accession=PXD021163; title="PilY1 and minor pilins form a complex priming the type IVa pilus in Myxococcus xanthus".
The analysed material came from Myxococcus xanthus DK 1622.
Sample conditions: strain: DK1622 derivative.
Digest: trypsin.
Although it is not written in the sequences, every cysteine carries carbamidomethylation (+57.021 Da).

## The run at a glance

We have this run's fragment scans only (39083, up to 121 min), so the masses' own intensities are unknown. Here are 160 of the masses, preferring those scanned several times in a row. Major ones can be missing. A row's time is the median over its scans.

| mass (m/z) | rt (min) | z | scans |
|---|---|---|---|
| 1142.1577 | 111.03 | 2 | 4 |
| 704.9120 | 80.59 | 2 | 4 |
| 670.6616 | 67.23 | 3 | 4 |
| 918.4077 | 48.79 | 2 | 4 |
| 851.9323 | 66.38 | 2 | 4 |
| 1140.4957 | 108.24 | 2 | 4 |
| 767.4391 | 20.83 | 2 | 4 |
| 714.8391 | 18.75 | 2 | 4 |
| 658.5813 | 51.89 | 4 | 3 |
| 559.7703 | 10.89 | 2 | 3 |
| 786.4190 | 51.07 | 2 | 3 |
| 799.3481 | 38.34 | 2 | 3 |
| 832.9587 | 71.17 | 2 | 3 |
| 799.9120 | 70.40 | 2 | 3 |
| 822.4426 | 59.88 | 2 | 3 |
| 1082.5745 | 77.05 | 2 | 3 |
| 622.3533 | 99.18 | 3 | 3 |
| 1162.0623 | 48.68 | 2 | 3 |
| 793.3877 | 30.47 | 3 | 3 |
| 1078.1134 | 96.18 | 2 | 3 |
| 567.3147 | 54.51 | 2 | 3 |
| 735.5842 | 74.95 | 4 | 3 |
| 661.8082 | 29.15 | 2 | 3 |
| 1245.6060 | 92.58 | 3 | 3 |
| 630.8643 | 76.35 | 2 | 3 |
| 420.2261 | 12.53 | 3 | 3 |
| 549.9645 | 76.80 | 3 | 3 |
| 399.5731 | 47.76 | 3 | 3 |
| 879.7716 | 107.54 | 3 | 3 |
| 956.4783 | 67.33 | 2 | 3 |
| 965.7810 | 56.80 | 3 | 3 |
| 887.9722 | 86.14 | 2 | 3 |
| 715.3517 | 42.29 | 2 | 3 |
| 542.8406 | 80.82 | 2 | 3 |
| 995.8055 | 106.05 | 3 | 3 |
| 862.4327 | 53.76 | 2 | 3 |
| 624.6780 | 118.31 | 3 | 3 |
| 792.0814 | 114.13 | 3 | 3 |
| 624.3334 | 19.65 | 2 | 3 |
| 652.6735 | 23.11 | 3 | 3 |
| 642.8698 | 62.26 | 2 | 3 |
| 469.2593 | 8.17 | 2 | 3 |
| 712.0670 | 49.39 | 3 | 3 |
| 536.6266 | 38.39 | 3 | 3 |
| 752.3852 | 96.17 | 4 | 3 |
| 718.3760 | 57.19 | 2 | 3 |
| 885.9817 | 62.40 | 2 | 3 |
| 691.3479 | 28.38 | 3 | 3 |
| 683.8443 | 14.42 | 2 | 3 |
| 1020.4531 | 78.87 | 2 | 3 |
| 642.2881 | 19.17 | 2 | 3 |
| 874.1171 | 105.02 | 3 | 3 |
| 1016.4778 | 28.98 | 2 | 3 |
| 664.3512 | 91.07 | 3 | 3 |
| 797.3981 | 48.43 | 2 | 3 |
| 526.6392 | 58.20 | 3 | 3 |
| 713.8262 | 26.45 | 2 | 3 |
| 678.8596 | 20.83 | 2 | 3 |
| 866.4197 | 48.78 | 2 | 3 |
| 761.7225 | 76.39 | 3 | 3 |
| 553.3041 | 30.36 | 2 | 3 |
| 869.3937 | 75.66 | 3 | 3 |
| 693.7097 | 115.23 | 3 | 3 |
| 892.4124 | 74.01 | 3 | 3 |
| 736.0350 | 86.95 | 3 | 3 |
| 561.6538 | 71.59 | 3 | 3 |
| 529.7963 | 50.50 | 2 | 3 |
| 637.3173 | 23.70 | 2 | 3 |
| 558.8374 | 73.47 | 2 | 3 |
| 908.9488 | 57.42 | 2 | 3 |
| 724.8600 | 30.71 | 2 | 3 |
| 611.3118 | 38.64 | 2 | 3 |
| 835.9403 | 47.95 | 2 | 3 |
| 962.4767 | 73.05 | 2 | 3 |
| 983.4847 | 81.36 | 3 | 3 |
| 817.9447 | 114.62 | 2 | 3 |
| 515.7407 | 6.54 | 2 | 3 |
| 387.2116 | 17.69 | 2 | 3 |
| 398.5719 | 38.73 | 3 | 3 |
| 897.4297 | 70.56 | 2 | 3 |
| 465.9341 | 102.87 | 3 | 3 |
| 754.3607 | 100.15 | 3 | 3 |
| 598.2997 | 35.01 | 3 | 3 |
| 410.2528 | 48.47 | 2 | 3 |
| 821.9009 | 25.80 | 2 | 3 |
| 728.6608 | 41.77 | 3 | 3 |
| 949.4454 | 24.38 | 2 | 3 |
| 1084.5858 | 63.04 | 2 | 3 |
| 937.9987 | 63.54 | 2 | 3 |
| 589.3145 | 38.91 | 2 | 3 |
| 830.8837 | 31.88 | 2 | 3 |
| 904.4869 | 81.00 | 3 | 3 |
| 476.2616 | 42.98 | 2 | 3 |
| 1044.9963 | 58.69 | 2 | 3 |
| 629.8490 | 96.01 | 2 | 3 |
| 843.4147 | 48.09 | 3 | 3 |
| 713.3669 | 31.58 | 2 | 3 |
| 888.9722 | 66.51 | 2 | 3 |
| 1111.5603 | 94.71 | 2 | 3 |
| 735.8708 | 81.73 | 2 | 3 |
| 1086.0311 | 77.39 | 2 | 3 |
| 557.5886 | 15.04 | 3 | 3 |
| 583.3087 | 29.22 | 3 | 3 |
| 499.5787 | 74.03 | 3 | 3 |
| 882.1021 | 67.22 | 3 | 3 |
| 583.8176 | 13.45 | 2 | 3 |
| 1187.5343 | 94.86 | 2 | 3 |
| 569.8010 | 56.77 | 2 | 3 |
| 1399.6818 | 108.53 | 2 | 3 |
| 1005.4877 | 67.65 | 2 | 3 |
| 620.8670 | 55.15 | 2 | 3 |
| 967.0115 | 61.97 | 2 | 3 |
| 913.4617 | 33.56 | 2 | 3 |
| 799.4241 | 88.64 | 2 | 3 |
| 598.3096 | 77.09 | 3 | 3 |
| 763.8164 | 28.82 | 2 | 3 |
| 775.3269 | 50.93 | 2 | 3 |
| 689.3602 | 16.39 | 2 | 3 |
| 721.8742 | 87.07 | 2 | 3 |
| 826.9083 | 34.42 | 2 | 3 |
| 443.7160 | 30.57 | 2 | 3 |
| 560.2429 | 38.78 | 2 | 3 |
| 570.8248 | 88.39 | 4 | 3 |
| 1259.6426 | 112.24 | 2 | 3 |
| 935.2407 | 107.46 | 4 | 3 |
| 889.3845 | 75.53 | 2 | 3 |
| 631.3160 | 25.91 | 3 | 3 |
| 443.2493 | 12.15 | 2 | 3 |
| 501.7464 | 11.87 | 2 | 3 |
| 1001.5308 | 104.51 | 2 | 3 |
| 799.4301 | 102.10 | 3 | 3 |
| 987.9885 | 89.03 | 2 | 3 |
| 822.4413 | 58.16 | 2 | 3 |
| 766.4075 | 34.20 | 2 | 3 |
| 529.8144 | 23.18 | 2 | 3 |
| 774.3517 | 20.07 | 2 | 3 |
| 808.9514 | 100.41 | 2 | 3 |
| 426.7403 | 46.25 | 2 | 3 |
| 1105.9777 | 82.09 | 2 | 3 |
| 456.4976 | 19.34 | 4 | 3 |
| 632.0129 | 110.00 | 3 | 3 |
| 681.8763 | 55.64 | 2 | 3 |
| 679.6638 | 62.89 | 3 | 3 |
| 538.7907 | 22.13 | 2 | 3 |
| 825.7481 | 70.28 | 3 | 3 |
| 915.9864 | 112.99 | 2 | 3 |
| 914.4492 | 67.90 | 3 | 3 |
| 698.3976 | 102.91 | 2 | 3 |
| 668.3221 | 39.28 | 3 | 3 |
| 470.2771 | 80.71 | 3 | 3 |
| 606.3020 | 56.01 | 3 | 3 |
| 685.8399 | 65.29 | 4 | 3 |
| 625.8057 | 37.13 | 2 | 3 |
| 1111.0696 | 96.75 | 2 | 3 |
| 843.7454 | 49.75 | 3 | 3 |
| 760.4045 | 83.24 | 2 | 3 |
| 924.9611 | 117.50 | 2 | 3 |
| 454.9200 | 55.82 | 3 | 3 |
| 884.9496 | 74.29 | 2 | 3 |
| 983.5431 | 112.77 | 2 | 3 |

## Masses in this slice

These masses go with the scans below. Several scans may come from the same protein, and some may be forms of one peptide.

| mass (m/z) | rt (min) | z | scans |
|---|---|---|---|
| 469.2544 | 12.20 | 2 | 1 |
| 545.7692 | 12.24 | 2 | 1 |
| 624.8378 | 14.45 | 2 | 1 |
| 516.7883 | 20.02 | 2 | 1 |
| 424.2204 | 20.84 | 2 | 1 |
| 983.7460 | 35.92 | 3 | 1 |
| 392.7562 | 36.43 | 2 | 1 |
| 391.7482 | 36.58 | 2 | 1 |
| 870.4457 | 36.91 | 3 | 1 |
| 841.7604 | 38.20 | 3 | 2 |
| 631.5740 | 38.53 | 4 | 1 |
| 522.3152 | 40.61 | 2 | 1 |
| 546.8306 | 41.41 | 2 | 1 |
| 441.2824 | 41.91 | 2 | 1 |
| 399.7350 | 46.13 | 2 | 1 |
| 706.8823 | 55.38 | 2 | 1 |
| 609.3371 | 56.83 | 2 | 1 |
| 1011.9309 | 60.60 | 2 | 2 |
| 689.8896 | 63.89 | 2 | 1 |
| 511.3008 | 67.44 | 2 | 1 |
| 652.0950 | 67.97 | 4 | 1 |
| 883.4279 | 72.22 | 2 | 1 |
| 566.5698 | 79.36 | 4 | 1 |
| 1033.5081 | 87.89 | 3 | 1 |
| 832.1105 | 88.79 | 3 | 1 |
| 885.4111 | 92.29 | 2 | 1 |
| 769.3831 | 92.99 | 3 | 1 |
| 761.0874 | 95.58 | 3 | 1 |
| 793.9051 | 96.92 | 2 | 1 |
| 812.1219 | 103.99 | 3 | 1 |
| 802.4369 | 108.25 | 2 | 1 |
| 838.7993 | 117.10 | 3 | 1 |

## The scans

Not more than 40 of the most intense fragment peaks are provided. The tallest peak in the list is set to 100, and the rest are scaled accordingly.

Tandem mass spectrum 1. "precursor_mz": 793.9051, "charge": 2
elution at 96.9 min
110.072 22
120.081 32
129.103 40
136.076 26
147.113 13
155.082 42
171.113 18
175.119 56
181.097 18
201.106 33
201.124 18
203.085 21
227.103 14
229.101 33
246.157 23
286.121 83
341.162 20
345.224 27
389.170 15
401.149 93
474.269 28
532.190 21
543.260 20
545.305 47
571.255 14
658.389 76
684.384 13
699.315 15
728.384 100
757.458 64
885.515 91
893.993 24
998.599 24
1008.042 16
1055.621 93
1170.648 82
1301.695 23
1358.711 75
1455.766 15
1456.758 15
Candidate: MPGMDGLQVLAEVAR (99%)
Annotated peaks: 175.12 (y1+), 246.16 (y2+), 345.22 (y3+), 474.27 (y4+), 545.31 (y5+), 658.39 (y6+), 757.46 (y7+), 885.52 (y8+), 998.60 (y9+), 1055.62 (y10+), 1170.65 (y11+), 1301.70 (y12+), 1358.71 (y13+), 1455.77 (y14+), 728.38 (y14++), 229.10 (b2+), 286.12 (b3+), 532.19 (b5+), 201.11 (a2+), 155.08 (int PG), 171.11 (int GL), 401.15 (int PGMD), 571.26 (int PGMDGL), 1456.76 (y14+ 13C)

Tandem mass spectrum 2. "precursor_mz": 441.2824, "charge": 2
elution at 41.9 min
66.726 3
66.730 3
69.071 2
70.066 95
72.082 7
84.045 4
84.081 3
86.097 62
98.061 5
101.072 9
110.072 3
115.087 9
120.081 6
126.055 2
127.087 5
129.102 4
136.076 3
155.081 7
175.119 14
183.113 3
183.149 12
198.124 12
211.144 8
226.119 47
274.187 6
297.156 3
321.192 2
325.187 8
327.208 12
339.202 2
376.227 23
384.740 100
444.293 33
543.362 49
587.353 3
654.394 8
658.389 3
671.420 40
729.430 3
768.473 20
Candidate: IPQVGIVR (99%)
Annotated peaks: 175.12 (y1+), 274.19 (y2+), 444.29 (y4+), 543.36 (y5+), 671.42 (y6+), 768.47 (y7+), 384.74 (y7++), 211.14 (b2+), 339.20 (b3+), 654.39 (y6-NH3+), 376.23 (y7-NH3++), 321.19 (b3-H2O+), 183.15 (a2+), 198.12 (int PQ-CO), 226.12 (int PQ), 325.19 (int PQV), 70.07 (P immonium), 72.08 (V immonium), 84.05 (Q-NH3 immonium), 86.10 (L/I immonium), 101.07 (Q immonium)

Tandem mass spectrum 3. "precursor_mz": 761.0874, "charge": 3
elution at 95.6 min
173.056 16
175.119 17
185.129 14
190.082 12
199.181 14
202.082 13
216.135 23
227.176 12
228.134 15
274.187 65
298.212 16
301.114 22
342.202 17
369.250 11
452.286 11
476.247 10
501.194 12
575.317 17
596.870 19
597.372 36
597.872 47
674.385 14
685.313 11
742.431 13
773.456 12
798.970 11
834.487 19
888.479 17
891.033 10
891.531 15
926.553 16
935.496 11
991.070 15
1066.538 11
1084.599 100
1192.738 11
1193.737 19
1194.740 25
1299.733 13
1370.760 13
Candidate: DGQEALALLASKPVDVVVSDVR (99%)
Annotated peaks: 175.12 (y1+), 274.19 (y2+), 476.25 (y4+), 575.32 (y5+), 674.39 (y6+), 773.46 (y7+), 888.48 (y8+), 1084.60 (y10+), 1299.73 (y12+), 1370.76 (y13+), 742.43 (y14++), 798.97 (y15++), 834.49 (y16++), 891.03 (y17++), 926.55 (y18++), 991.07 (y19++), 173.06 (b2+), 301.11 (b3+), 501.19 (b5+), 685.31 (b7+), 185.13 (int AL), 199.18 (int LL-CO), 216.14 (int SK), 227.18 (int LL), 298.21 (int LAL), 369.25 (int ALAL), 891.53 (y17++ 13C)

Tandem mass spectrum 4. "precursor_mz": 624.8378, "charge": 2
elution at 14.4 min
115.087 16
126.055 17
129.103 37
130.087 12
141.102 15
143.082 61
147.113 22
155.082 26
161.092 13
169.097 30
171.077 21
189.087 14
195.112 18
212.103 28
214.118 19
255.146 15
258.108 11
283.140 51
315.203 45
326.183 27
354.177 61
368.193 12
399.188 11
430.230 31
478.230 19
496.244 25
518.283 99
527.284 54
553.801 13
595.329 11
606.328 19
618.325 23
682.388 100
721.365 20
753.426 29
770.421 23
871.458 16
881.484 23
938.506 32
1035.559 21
Candidate: AAAPGGAAPAGAAPAK (99%)
Annotated peaks: 147.11 (y1+), 315.20 (y3+), 682.39 (y8+), 753.43 (y9+), 881.48 (y11+), 938.51 (y12+), 1035.56 (y13+), 518.28 (y13++), 553.80 (y14++), 143.08 (b2+), 214.12 (b3+), 368.19 (b5+), 129.10 (y1-H2O+), 130.09 (y1-NH3+), 115.09 (a2+), 141.10 (int AP-CO), 155.08 (int PG), 169.10 (int AP), 212.10 (int PGG), 283.14 (int APGG), 354.18 (int PGGAA)

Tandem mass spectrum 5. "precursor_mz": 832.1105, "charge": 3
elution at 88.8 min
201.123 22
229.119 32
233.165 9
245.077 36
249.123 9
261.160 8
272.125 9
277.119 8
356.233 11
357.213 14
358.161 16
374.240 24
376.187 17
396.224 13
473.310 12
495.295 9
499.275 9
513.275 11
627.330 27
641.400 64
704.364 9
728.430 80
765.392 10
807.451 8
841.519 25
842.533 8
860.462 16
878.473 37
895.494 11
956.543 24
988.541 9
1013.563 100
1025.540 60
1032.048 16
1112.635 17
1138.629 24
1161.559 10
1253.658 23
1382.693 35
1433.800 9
Candidate: VELAHGGTLFLDEVGDISPAVQVK (99%)
Annotated peaks: 374.24 (y3+), 473.31 (y4+), 641.40 (y6+), 728.43 (y7+), 841.52 (y8+), 956.54 (y9+), 1013.56 (y10+), 1112.64 (y11+), 229.12 (b2+), 765.39 (b8+), 878.47 (b9+), 1025.54 (b10+), 513.28 (b10++), 1138.63 (b11+), 1253.66 (b12+), 627.33 (b12++), 1382.69 (b13+), 356.23 (y3-H2O+), 357.21 (y3-NH3+), 860.46 (b9-H2O+), 201.12 (a2+), 233.17 (int LF-CO), 245.08 (int DE), 261.16 (int LF), 272.13 (int VGD), 358.16 (int LDE), 376.19 (int FLD), 396.22 (int PAVQ), 495.30 (int PAVQV)

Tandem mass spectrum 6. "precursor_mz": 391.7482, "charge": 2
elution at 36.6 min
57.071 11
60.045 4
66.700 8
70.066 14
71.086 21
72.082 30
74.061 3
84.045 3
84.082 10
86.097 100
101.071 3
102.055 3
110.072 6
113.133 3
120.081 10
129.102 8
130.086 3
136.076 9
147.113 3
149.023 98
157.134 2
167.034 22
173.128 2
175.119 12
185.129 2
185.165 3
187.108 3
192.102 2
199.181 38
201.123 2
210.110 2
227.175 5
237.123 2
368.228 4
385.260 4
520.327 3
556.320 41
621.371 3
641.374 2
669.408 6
Candidate: LIGNPIR (75%) / LIGNPLR (15%)
Annotated peaks, assuming the first: 175.12 (y1+), 385.26 (y3+), 556.32 (y5+), 669.41 (y6+), 227.18 (b2+), 368.23 (y3-NH3+), 199.18 (a2+), 70.07 (P immonium), 86.10 (L/I immonium)

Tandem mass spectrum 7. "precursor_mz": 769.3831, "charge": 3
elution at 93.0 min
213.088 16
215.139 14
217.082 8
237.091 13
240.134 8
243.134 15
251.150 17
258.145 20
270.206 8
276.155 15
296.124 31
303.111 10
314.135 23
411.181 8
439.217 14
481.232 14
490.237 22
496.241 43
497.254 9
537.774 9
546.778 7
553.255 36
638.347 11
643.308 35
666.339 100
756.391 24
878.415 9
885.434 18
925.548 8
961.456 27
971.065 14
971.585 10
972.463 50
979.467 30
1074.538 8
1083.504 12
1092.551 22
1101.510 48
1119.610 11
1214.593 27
Candidate: LHCAALPDTLLESELFGYEK (99%)
Annotated peaks: 276.16 (y2+), 439.22 (y3+), 496.24 (y4+), 643.31 (y5+), 756.39 (y6+), 885.43 (y7+), 972.46 (y8+), 1101.51 (y9+), 1214.59 (y10+), 251.15 (b2+), 411.18 (b3+), 553.26 (b5+), 666.34 (b6+), 878.42 (b8+), 979.47 (b9+), 490.24 (b9++), 1092.55 (b10+), 546.78 (b10++), 258.15 (y2-H2O+), 1083.50 (y9-H2O+), 961.46 (b9-H2O+), 481.23 (b9-H2O++), 1074.54 (b10-H2O+), 537.77 (b10-H2O++), 638.35 (a6+), 213.09 (int PD), 215.14 (int TL), 217.08 (int DT), 243.13 (int LE), 296.12 (int PDT-H2O), 303.11 (int CAA), 314.14 (int PDT)

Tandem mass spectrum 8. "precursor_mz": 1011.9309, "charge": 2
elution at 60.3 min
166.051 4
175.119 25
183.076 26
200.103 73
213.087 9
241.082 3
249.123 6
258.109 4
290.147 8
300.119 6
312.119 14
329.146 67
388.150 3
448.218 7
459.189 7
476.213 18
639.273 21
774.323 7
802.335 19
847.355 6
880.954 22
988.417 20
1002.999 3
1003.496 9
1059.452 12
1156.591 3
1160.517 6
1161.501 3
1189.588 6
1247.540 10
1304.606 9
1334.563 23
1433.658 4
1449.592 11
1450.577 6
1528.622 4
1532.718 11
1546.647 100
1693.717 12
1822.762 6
Candidate: unknown

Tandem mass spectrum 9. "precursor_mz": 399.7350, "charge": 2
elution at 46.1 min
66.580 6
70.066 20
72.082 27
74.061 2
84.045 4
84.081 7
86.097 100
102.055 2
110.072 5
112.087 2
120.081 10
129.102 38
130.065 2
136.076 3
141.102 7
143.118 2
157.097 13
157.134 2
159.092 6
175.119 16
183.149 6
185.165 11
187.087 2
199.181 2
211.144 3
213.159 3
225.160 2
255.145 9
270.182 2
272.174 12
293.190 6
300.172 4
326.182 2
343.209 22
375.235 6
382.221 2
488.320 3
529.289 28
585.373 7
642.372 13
Candidate: GVLWAPR (99%)
Annotated peaks: 175.12 (y1+), 272.17 (y2+), 343.21 (y3+), 529.29 (y4+), 642.37 (y5+), 157.10 (b2+), 270.18 (b3+), 255.15 (y2-NH3+), 326.18 (y3-NH3+), 129.10 (a2+), 185.17 (int VL-CO), 213.16 (int VL), 300.17 (int LW), 70.07 (P immonium), 72.08 (V immonium), 86.10 (L/I immonium), 112.09 (R-NH3 immonium), 159.09 (W immonium)

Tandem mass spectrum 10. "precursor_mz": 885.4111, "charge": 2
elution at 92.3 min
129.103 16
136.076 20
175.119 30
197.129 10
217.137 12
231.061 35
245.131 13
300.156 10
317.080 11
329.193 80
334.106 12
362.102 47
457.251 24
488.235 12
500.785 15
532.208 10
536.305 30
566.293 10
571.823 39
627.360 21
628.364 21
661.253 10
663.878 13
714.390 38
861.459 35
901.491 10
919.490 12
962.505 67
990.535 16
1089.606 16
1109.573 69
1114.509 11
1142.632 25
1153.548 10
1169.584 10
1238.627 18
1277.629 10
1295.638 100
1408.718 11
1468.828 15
Candidate: unknown

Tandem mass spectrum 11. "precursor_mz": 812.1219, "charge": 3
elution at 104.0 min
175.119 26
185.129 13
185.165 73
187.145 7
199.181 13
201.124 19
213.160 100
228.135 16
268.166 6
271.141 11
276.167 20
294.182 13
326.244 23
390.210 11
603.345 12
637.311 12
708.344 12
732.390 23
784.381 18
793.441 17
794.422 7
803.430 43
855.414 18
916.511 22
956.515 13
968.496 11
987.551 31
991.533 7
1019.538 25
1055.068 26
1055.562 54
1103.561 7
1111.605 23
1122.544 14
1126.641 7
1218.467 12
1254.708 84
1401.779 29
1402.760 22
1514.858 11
Candidate: VLIAGGGTGGHLFPGIALAEEVVTR (99%)
Annotated peaks: 175.12 (y1+), 276.17 (y2+), 603.35 (y5+), 732.39 (y6+), 803.43 (y7+), 916.51 (y8+), 987.55 (y9+), 1254.71 (y12+), 1401.78 (y13+), 1514.86 (y14+), 1019.54 (y21++), 1055.07 (y22++), 1111.61 (y23++), 213.16 (b2+), 326.24 (b3+), 185.17 (a2+), 185.13 (int IA), 201.12 (int VT), 268.17 (int PGI), 1055.56 (y22++ 13C)

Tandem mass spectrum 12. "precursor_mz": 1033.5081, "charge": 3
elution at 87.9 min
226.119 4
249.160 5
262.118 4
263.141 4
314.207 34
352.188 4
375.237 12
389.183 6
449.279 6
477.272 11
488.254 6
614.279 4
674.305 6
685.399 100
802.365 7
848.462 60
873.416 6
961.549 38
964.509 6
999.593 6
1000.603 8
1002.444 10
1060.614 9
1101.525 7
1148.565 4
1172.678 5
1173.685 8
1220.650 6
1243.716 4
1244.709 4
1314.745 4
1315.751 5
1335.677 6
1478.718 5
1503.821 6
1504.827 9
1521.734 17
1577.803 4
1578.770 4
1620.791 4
Candidate: TVLYPGAYVGEQAEVGEDCVLYPNVTVR (90%)
Annotated peaks: 375.24 (y3+), 685.40 (y6+), 848.46 (y7+), 961.55 (y8+), 1060.61 (y9+), 1220.65 (y10+), 1335.68 (y11+), 1521.73 (y13+), 1620.79 (y14+), 314.21 (b3+), 477.27 (b4+), 964.51 (b9+), 1478.72 (b14+), 1577.80 (b15+), 449.28 (a4+), 226.12 (int PGA), 263.14 (int YV), 389.18 (int YPGA), 488.25 (int LYPN)

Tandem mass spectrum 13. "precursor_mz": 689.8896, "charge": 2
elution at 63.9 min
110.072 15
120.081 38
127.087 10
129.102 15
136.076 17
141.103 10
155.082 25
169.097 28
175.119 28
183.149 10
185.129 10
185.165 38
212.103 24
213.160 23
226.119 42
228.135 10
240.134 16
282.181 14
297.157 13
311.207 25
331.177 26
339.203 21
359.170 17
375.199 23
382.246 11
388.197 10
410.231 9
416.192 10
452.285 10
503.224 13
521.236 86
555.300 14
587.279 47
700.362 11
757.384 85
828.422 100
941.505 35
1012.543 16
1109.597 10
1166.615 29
Candidate: VLGPALAGLPDAER (99%)
Annotated peaks: 175.12 (y1+), 375.20 (y3+), 587.28 (y5+), 700.36 (y6+), 757.38 (y7+), 828.42 (y8+), 941.51 (y9+), 1012.54 (y10+), 1109.60 (y11+), 555.30 (y11++), 1166.62 (y12+), 213.16 (b2+), 185.17 (a2+), 127.09 (int GP-CO), 141.10 (int PA-CO), 155.08 (int GP), 169.10 (int PA), 185.13 (int AL), 226.12 (int GPA), 282.18 (int PAL), 339.20 (int LGPA)

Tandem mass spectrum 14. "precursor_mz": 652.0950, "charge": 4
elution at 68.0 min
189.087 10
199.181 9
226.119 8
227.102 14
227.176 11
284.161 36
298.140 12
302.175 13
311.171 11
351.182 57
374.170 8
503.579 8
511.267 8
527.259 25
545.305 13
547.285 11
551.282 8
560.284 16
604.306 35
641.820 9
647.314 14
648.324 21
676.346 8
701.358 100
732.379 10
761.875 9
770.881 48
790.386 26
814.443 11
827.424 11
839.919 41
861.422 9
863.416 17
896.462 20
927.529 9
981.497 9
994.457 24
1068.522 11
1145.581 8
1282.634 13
Candidate: PGAWVHPEATVHPEAVLLPGASVDR (99%)
Annotated peaks: 547.29 (y5+), 604.31 (y6+), 701.36 (y7+), 351.18 (y7++), 814.44 (y8+), 927.53 (y9+), 226.12 (b3+), 511.27 (b5+), 648.32 (b6+), 1145.58 (b11+), 1282.63 (b12+), 641.82 (b12++), 503.58 (b14+++), 790.39 (b15++), 527.26 (b15+++), 839.92 (b16++), 560.28 (b16+++), 896.46 (b17++), 199.18 (int LL-CO), 227.10 (int PE), 227.18 (int LL), 298.14 (int PEA)

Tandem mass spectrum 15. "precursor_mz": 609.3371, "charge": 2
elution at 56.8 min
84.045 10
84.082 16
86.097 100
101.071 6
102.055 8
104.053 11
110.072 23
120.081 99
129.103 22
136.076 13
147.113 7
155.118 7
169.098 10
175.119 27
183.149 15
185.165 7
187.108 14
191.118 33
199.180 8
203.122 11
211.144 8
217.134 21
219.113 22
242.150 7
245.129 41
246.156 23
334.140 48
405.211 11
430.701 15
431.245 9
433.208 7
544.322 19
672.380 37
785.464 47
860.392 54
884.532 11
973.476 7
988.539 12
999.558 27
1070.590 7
Candidate: FADVLQLQQR (99%)
Annotated peaks: 175.12 (y1+), 544.32 (y4+), 672.38 (y5+), 785.46 (y6+), 884.53 (y7+), 999.56 (y8+), 1070.59 (y9+), 219.11 (b2+), 334.14 (b3+), 433.21 (b4+), 191.12 (a2+), 405.21 (a4+), 242.15 (int LQ), 84.05 (Q-NH3 immonium), 86.10 (L/I immonium), 101.07 (Q immonium), 120.08 (F immonium)

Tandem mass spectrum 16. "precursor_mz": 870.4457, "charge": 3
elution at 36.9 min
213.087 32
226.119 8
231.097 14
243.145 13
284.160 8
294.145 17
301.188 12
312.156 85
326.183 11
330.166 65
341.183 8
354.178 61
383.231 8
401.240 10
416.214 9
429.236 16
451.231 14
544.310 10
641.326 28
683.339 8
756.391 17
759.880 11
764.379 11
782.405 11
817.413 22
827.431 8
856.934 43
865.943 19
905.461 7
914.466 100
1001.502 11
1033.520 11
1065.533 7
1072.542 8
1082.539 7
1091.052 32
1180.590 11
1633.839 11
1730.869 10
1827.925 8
Candidate: ETVVPAGQPPPPGTTPANAAPDKDGKP (99%)
Annotated peaks: 301.19 (y3+), 416.21 (y4+), 544.31 (y5+), 756.39 (y7+), 827.43 (y8+), 1180.59 (y12+), 641.33 (y13++), 817.41 (y17++), 1730.87 (y18+), 865.94 (y18++), 1827.93 (y19+), 914.47 (y19++), 1091.05 (y23++), 231.10 (b2+), 330.17 (b3+), 429.24 (b4+), 782.41 (b8+), 284.16 (y3-NH3+), 1065.53 (y11-H2O+), 683.34 (y14-NH3++), 759.88 (y16-H2O++), 856.93 (y18-H2O++), 905.46 (y19-H2O++), 1033.52 (y22-H2O++), 1082.54 (y23-NH3++), 213.09 (b2-H2O+), 312.16 (b3-H2O+), 401.24 (a4+), 226.12 (int QP), 341.18 (int PDK), 354.18 (int PAGQ), 451.23 (int PAGQP)

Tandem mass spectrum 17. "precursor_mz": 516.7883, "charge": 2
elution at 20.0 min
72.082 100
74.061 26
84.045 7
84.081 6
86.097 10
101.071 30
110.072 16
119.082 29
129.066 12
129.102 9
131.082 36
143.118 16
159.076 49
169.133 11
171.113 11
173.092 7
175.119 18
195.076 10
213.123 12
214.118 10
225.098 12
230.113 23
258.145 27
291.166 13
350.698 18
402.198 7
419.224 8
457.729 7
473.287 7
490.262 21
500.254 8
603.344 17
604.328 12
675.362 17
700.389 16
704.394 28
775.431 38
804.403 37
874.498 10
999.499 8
Candidate: SAVATLAQGSK (99%)
Annotated peaks: 291.17 (y3+), 419.22 (y4+), 490.26 (y5+), 603.34 (y6+), 704.39 (y7+), 775.43 (y8+), 874.50 (y9+), 159.08 (b2+), 258.15 (b3+), 129.10 (y1-H2O+), 402.20 (y4-NH3+), 131.08 (a2+), 143.12 (int AV-CO), 171.11 (int AV), 173.09 (int AT), 72.08 (V immonium), 74.06 (T immonium), 84.05 (Q-NH3 immonium), 84.08 (K-NH3 immonium), 86.10 (L/I immonium), 101.07 (Q immonium)
Apparently also in the isolation window: TQEAMNAIR [z=2] - 175.12 (y1+), 230.11 (b2+), 473.29 (y4+), 604.33 (y5+), 675.36 (y6+), 804.40 (y7+)

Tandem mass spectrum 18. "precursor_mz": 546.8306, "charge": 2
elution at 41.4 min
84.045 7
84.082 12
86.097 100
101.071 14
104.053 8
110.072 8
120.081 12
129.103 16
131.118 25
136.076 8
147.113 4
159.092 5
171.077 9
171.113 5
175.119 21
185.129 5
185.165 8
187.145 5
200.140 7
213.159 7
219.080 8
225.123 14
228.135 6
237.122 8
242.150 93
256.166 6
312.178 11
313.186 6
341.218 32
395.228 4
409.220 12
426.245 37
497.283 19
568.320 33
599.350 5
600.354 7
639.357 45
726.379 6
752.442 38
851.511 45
Candidate: IQVLAAAPPGR (99%)
Annotated peaks: 175.12 (y1+), 426.25 (y4+), 497.28 (y5+), 568.32 (y6+), 639.36 (y7+), 752.44 (y8+), 851.51 (y9+), 242.15 (b2+), 341.22 (b3+), 409.22 (y4-NH3+), 225.12 (b2-NH3+), 185.13 (int LA), 185.17 (int VL-CO), 200.14 (int QV-CO), 213.16 (int VL), 228.14 (int QV), 256.17 (int LAA), 84.05 (Q-NH3 immonium), 86.10 (L/I immonium), 101.07 (Q immonium)

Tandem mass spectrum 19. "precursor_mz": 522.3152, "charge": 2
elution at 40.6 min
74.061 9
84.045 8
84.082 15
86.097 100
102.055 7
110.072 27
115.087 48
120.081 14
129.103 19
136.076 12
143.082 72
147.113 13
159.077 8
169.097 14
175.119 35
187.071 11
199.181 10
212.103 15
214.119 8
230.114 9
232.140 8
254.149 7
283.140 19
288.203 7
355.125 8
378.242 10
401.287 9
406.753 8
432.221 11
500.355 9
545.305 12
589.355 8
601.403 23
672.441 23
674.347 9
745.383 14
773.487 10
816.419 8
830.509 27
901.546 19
Candidate: AAAGTATVLLR (99%)
Annotated peaks: 175.12 (y1+), 288.20 (y2+), 401.29 (y3+), 500.36 (y4+), 601.40 (y5+), 672.44 (y6+), 773.49 (y7+), 830.51 (y8+), 901.55 (y9+), 143.08 (b2+), 214.12 (b3+), 378.24 (y7-H2O++), 406.75 (y8-H2O++), 115.09 (a2+), 159.08 (int GT), 212.10 (int AGT-H2O), 230.11 (int AGT), 74.06 (T immonium), 86.10 (L/I immonium)
Apparently also in the isolation window: EGIAELAEGR [z=2] - 187.07 (b2+), 232.14 (y2+), 432.22 (y4+), 545.31 (y5+), 674.35 (y6+), 745.38 (y7+)

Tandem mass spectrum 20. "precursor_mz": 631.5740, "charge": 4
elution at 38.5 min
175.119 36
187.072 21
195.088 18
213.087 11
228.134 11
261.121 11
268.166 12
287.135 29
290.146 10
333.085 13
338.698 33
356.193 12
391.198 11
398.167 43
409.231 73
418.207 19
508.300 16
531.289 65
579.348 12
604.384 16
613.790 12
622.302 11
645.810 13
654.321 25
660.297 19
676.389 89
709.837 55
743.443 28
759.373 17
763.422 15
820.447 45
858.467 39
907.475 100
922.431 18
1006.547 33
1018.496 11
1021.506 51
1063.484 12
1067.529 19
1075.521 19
Candidate: VGAQSGVAHDVPDGQVVSGSPAVPHR (99%)
Annotated peaks: 175.12 (y1+), 409.23 (y3+), 508.30 (y4+), 676.39 (y6+), 338.70 (y6++), 763.42 (y7+), 820.45 (y8+), 907.48 (y9+), 1006.55 (y10+), 228.13 (b3+), 356.19 (b4+), 922.43 (b10+), 1021.51 (b11+), 645.81 (b14++), 709.84 (b15++), 759.37 (b16++), 213.09 (int PD), 268.17 (int PAV), 287.14 (int AQS), 398.17 (int PDGQ)

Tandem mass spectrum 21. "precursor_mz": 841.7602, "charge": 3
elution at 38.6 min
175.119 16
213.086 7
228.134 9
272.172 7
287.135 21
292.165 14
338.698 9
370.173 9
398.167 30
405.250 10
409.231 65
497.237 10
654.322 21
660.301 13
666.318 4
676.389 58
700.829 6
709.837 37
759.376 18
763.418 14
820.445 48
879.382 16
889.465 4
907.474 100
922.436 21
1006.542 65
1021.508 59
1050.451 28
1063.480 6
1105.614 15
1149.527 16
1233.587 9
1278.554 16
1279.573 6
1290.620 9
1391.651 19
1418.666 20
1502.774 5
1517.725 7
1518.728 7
The same neutral mass as scan 20, at another charge and at about the same time. Shared peaks include that scan's y1+, y3+, y6+, y6++, y7+, y8+, y9+ and y10+.
Candidate: VGAQSGVAHDVPDGQVVSGSPAVPHR (99%)
Annotated peaks: 175.12 (y1+), 409.23 (y3+), 676.39 (y6+), 338.70 (y6++), 763.42 (y7+), 820.45 (y8+), 907.47 (y9+), 1006.54 (y10+), 1105.61 (y11+), 1502.77 (y15+), 228.13 (b3+), 922.44 (b10+), 1021.51 (b11+), 1233.59 (b13+), 1290.62 (b14+), 1418.67 (b15+), 709.84 (b15++), 1517.73 (b16+), 759.38 (b16++), 889.47 (y9-H2O+), 700.83 (b15-H2O++), 213.09 (int PD), 287.14 (int AQS), 398.17 (int PDGQ), 497.24 (int PDGQV), 1518.73 (b16+ 13C)

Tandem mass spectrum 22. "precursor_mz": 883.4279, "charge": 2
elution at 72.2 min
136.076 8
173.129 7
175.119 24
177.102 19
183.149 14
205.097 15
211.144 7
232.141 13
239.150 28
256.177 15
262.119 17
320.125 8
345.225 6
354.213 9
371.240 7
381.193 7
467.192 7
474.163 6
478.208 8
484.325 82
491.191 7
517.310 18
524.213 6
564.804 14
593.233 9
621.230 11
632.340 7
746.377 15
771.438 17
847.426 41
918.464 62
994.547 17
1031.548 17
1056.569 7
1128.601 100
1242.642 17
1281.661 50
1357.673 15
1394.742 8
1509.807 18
Candidate: GFGFDNPIATNDTALGR (99%)
Annotated peaks: 175.12 (y1+), 232.14 (y2+), 345.23 (y3+), 517.31 (y5+), 632.34 (y6+), 746.38 (y7+), 847.43 (y8+), 918.46 (y9+), 1031.55 (y10+), 1128.60 (y11+), 564.80 (y11++), 1242.64 (y12+), 1357.67 (y13+), 205.10 (b2+), 262.12 (b3+), 524.21 (b5+), 621.23 (b6-NH3+), 177.10 (a2+), 183.15 (int PI-CO), 211.14 (int PI), 320.13 (int GFD), 467.19 (int FGFD)

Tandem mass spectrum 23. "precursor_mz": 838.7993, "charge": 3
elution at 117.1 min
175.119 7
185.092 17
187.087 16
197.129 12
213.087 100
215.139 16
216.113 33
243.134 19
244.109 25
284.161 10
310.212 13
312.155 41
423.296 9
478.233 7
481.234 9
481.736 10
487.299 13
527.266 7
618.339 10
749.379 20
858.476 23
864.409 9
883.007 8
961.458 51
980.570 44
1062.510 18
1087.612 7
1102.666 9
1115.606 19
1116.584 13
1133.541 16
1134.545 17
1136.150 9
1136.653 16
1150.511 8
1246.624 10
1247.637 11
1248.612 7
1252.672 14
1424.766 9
Candidate: GWPDVPVILLTAHGTVPLAVEAMK (90%)
Annotated peaks: 478.23 (y4+), 858.48 (y8+), 1115.61 (y11+), 1252.67 (y12+), 1424.77 (y14+), 980.57 (y19++), 1087.61 (y21++), 1136.15 (y22++), 244.11 (b2+), 216.11 (a2+), 310.21 (int PVI), 312.16 (int PDV), 423.30 (int PVIL), 1136.65 (y22++ 13C)
Apparently also in the isolation window: IEEGFLDFDTVIATPDMMGVVGR [z=3] - 175.12 (y1+), 243.13 (b2+), 487.30 (y5+), 618.34 (y6+), 749.38 (y7+), 864.41 (y8+), 961.46 (y9+), 1062.51 (y10+), 1133.54 (y11+), 1246.62 (y12+)

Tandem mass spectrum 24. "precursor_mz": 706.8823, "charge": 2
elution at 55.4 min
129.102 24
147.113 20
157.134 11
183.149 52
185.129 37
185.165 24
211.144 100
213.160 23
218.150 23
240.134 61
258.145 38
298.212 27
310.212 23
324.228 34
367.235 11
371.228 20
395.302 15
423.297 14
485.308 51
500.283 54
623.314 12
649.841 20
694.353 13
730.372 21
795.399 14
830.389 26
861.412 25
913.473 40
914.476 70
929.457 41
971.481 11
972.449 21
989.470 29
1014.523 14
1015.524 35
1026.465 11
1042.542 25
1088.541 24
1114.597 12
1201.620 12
Candidate: GTVLLVDDDPAVAK (98%)
Annotated peaks: 147.11 (y1+), 218.15 (y2+), 485.31 (y5+), 830.39 (y8+), 929.46 (y9+), 1042.54 (y10+), 258.15 (b3+), 371.23 (b4+), 129.10 (y1-H2O+), 240.13 (b3-H2O+)
Apparently also in the isolation window: LPLVQMTEPNAAK [z=2] - 211.14 (b2+), 324.23 (b3+), 423.30 (b4+), 500.28 (y5+), 730.37 (y7+), 861.41 (y8+), 989.47 (y9+), 1088.54 (y10+), 1201.62 (y11+)

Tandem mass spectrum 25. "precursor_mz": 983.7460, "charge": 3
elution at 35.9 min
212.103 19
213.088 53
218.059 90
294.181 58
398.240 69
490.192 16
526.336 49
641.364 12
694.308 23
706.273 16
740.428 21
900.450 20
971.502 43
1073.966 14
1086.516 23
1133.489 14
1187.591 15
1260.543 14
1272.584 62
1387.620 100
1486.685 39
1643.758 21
Candidate: GCPDPNYDTDGDGVVDGEDACVDKPGPK (90%)
Annotated peaks: 398.24 (y4+), 526.34 (y5+), 641.36 (y6+), 740.43 (y7+), 900.45 (y8+), 971.50 (y9+), 1086.52 (y10+), 1272.58 (y12+), 1387.62 (y13+), 694.31 (y13++), 1486.69 (y14+), 1260.54 (y24++), 218.06 (b2+), 212.10 (int PN), 213.09 (int PD), 490.19 (int DPNY)

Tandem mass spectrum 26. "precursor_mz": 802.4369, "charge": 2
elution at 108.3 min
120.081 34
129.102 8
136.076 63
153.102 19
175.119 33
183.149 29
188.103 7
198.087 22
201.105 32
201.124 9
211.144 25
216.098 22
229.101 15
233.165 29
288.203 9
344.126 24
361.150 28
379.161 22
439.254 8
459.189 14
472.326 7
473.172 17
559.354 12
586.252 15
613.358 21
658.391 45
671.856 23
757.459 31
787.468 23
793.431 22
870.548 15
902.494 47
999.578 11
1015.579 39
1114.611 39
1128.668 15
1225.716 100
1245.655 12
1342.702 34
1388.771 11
Candidate: QSYPLLDEVATVLR (99%)
Annotated peaks: 175.12 (y1+), 288.20 (y2+), 559.35 (y5+), 787.47 (y7+), 902.49 (y8+), 1015.58 (y9+), 1128.67 (y10+), 1225.72 (y11+), 613.36 (y11++), 1388.77 (y12+), 216.10 (b2+), 379.16 (b3+), 198.09 (b2-H2O+), 361.15 (b3-H2O+), 459.19 (b4-NH3+), 188.10 (a2+), 793.43 (p-H2O++), 183.15 (int PL-CO), 201.12 (int TV), 211.14 (int PL), 439.25 (int PLLD), 136.08 (Y immonium)

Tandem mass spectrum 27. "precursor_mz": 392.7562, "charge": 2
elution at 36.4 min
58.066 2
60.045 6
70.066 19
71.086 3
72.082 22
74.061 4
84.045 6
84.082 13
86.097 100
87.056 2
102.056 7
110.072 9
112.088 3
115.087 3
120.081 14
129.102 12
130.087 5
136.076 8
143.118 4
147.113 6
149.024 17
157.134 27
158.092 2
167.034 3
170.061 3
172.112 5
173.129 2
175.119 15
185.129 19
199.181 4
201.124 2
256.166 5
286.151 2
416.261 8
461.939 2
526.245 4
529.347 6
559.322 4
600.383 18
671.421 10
Candidate: LAALLQR (99%)
Annotated peaks: 175.12 (y1+), 416.26 (y3+), 529.35 (y4+), 600.38 (y5+), 671.42 (y6+), 185.13 (b2+), 256.17 (b3+), 158.09 (y1-NH3+), 286.15 (y2-NH3+), 157.13 (a2+), 84.05 (Q-NH3 immonium), 86.10 (L/I immonium), 112.09 (R-NH3 immonium)

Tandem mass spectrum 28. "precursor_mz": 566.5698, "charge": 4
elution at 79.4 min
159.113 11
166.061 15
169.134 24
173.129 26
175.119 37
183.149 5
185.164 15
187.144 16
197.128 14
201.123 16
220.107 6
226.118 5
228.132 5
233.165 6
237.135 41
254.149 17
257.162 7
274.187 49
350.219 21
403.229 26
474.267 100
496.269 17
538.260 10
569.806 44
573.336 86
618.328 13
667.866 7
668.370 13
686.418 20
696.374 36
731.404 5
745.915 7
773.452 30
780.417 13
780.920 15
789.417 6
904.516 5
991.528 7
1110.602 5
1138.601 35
Candidate: VHLLDREQFPVGVSLVAEVR (99%)
Annotated peaks: 175.12 (y1+), 274.19 (y2+), 403.23 (y3+), 474.27 (y4+), 573.34 (y5+), 686.42 (y6+), 773.45 (y7+), 237.14 (b2+), 350.22 (b3+), 991.53 (b8+), 496.27 (b8++), 1138.60 (b9+), 569.81 (b9++), 618.33 (b10++), 667.87 (b11++), 696.37 (b12++), 745.92 (b13++), 789.42 (b14++), 257.16 (y2-NH3+), 780.42 (b14-H2O++), 780.92 (b14-NH3++), 1110.60 (a9+), 169.13 (int PV-CO), 173.13 (int SL-CO), 197.13 (int PV), 201.12 (int SL), 254.15 (int PVG)

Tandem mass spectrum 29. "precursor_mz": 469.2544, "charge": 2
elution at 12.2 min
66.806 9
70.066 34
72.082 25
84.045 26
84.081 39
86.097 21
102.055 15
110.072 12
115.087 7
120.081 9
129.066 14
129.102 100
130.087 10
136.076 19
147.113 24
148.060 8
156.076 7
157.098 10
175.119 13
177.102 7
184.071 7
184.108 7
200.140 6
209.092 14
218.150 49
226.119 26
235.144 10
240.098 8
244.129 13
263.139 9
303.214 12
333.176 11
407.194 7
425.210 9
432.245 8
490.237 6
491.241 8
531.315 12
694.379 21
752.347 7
Candidate: DKYVVDAK (99%)
Annotated peaks: 147.11 (y1+), 218.15 (y2+), 333.18 (y3+), 432.25 (y4+), 531.32 (y5+), 694.38 (y6+), 244.13 (b2+), 407.19 (b3+), 129.10 (y1-H2O+), 130.09 (y1-NH3+), 200.14 (y2-H2O+), 226.12 (b2-H2O+), 72.08 (V immonium), 84.08 (K-NH3 immonium), 136.08 (Y immonium)

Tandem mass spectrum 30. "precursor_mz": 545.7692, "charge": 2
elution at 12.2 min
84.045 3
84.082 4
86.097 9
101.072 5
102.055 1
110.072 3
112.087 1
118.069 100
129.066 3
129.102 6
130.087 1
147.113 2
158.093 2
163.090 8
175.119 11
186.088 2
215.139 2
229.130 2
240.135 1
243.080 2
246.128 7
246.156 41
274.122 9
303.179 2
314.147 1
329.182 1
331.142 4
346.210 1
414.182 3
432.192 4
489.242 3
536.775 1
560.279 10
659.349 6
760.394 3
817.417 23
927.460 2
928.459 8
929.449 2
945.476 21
Candidate: GLAMAGTGADAR (40%) / GSEGMGGLVQR (5%) / another sequence or form (55%)
Annotated peaks, assuming the first: 175.12 (y1+), 246.16 (y2+), 489.24 (y5+), 158.09 (y1-NH3+), 229.13 (y2-NH3+), 536.78 (p-H2O++), 274.12 (int AMA), 331.14 (int AMAG), 86.10 (L/I immonium), 112.09 (R-NH3 immonium)

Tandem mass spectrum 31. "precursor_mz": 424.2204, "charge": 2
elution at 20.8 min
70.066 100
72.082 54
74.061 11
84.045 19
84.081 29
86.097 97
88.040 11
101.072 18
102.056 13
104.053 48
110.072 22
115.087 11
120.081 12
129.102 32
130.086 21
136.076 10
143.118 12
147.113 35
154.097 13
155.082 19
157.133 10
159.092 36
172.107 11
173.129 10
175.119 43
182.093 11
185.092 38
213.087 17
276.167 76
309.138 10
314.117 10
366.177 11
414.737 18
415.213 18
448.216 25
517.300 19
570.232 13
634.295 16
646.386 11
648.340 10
Candidate: QAMADALK (90%)
Annotated peaks: 147.11 (y1+), 517.30 (y5+), 648.34 (y6+), 129.10 (y1-H2O+), 130.09 (y1-NH3+), 182.09 (b2-H2O+), 314.12 (b3-NH3+), 570.23 (b6-H2O+), 101.07 (a1+), 172.11 (a2+), 415.21 (p-H2O++), 84.05 (Q-NH3 immonium), 84.08 (K-NH3 immonium), 86.10 (L/I immonium), 88.04 (D immonium), 104.05 (M immonium)

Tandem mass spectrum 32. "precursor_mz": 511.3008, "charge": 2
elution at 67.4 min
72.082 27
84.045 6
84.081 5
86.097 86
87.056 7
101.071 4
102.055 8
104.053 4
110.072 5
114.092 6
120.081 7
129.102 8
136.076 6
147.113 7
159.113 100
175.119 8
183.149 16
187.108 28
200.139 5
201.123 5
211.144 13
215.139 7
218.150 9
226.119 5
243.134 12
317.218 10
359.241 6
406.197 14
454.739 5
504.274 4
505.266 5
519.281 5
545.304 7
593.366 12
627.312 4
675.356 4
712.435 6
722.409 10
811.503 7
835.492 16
Candidate: SVLEYLVAK (99%)
Annotated peaks: 147.11 (y1+), 218.15 (y2+), 317.22 (y3+), 593.37 (y5+), 722.41 (y6+), 835.49 (y7+), 187.11 (b2+), 129.10 (y1-H2O+), 200.14 (y2-H2O+), 201.12 (y2-NH3+), 159.11 (a2+), 215.14 (int LE-CO), 243.13 (int LE), 406.20 (int LEY), 505.27 (int VLEY), 519.28 (int LEYL), 72.08 (V immonium), 84.05 (E-H2O immonium), 84.08 (K-NH3 immonium), 86.10 (L/I immonium), 102.06 (E immonium), 136.08 (Y immonium)

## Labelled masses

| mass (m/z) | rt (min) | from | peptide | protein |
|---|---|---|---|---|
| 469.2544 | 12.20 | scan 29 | DKYVVDAK | Uncharacterized protein (Q1DGB3) |
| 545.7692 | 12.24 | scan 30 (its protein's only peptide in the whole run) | GLAMAGTGADAR (only a guess) | TIGR03118 family protein (A0A7Y4MU88), if the peptide is right (rests on one peptide) |
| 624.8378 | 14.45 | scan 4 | AAAPGGAAPAGAAPAK | Uncharacterized protein (Q1D9L3) |
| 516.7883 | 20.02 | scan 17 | SAVATLAQGSK | Uncharacterized protein (Q1DGB3) |
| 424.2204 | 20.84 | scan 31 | QAMADALK | frgC |
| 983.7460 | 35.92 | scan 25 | GCPDPNYDTDGDGVVDGEDACVDKPGPK | OmpA domain protein (Q1DAK4) |
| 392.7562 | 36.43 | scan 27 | LAALLQR | Uncharacterized protein (Q1D9L3) |
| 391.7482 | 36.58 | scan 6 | LIGNPIR (I or L uncertain) | murG |
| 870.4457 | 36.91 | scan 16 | ETVVPAGQPPPPGTTPANAAPDKDGKP | OmpA domain protein (Q1DAK4) |
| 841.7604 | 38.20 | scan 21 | VGAQSGVAHDVPDGQVVSGSPAVPHR | lpxD |
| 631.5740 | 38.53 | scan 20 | VGAQSGVAHDVPDGQVVSGSPAVPHR | lpxD |
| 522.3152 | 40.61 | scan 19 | AAAGTATVLLR | frgC |
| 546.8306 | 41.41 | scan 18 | IQVLAAAPPGR | Uncharacterized protein (Q1DGB3) |
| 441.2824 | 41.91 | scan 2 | IPQVGIVR | lpxD |
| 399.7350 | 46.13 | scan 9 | GVLWAPR | OmpA domain protein (Q1DAK4) |
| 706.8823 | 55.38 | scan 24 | GTVLLVDDDPAVAK | frgC |
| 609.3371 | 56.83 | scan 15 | FADVLQLQQR | Uncharacterized protein (Q1D9L3) |
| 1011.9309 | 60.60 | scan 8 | unlabelled | - |
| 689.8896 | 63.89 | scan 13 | VLGPALAGLPDAER | Uncharacterized protein (Q1D9L3) |
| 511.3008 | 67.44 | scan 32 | SVLEYLVAK | OmpA domain protein (Q1DAK4) |
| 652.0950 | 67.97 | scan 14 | PGAWVHPEATVHPEAVLLPGASVDR | lpxD |
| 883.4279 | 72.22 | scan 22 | GFGFDNPIATNDTALGR | OmpA domain protein (Q1DAK4) |
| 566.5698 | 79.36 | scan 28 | VHLLDREQFPVGVSLVAEVR | OmpA domain protein (Q1DAK4) |
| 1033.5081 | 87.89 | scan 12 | TVLYPGAYVGEQAEVGEDCVLYPNVTVR | lpxD |
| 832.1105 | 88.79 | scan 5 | VELAHGGTLFLDEVGDISPAVQVK | frgC |
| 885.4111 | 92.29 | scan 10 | unlabelled | - |
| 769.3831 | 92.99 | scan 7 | LHCAALPDTLLESELFGYEK | frgC |
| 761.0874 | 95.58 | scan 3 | DGQEALALLASKPVDVVVSDVR | frgC |
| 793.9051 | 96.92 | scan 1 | MPGMDGLQVLAEVAR | frgC |
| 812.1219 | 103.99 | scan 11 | VLIAGGGTGGHLFPGIALAEEVVTR | murG |
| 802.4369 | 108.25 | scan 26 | QSYPLLDEVATVLR | OmpA domain protein (Q1DAK4) |
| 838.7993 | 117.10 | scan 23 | GWPDVPVILLTAHGTVPLAVEAMK | frgC |

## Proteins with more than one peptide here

- Scans 1, 3, 5, 7, 19, 23, 24 and 31: 8 peptides of Sigma-54 dependent DNA-binding response regulator FrgC (frgC, Q1DD85). These scans cover residues 7-20, 38-98, 157-167, 195-214, 228-251 and 429-436 of its 466 residues.
- Scans 2, 12, 14, 20 and 21: 4 peptides of UDP-3-O-acylglucosamine N-acyltransferase (lpxD, Q1D385). These scans cover residues 101-125, 133-160, 199-206 and 289-314 of its 349 residues.
- Scans 4, 13, 15 and 27: 4 peptides of Uncharacterized protein (MXAN_2440, Q1D9L3). These scans cover residues 84-90, 156-165, 178-191 and 348-363 of its 740 residues.
- Scans 6 and 11: 2 peptides of UDP-N-acetylglucosamine--N-acetylmuramyl-(pentapeptide) pyrophosphoryl-undecaprenol N-acetylglucosamine transferase (murG, Q1D0T0). These scans cover residues 4-28 and 160-166 of its 383 residues.
- Scans 9, 16, 22, 25, 26, 28 and 32: 7 peptides of OmpA domain protein (MXAN_2090, Q1DAK4). These scans cover residues 157-176, 190-196, 388-415, 511-524, 557-565, 576-592 and 613-639 of its 639 residues.
- Scans 17, 18 and 29: 3 peptides of Uncharacterized protein (MXAN_0027, Q1DGB3). These scans cover residues 200-207 and 241-262 of its 297 residues.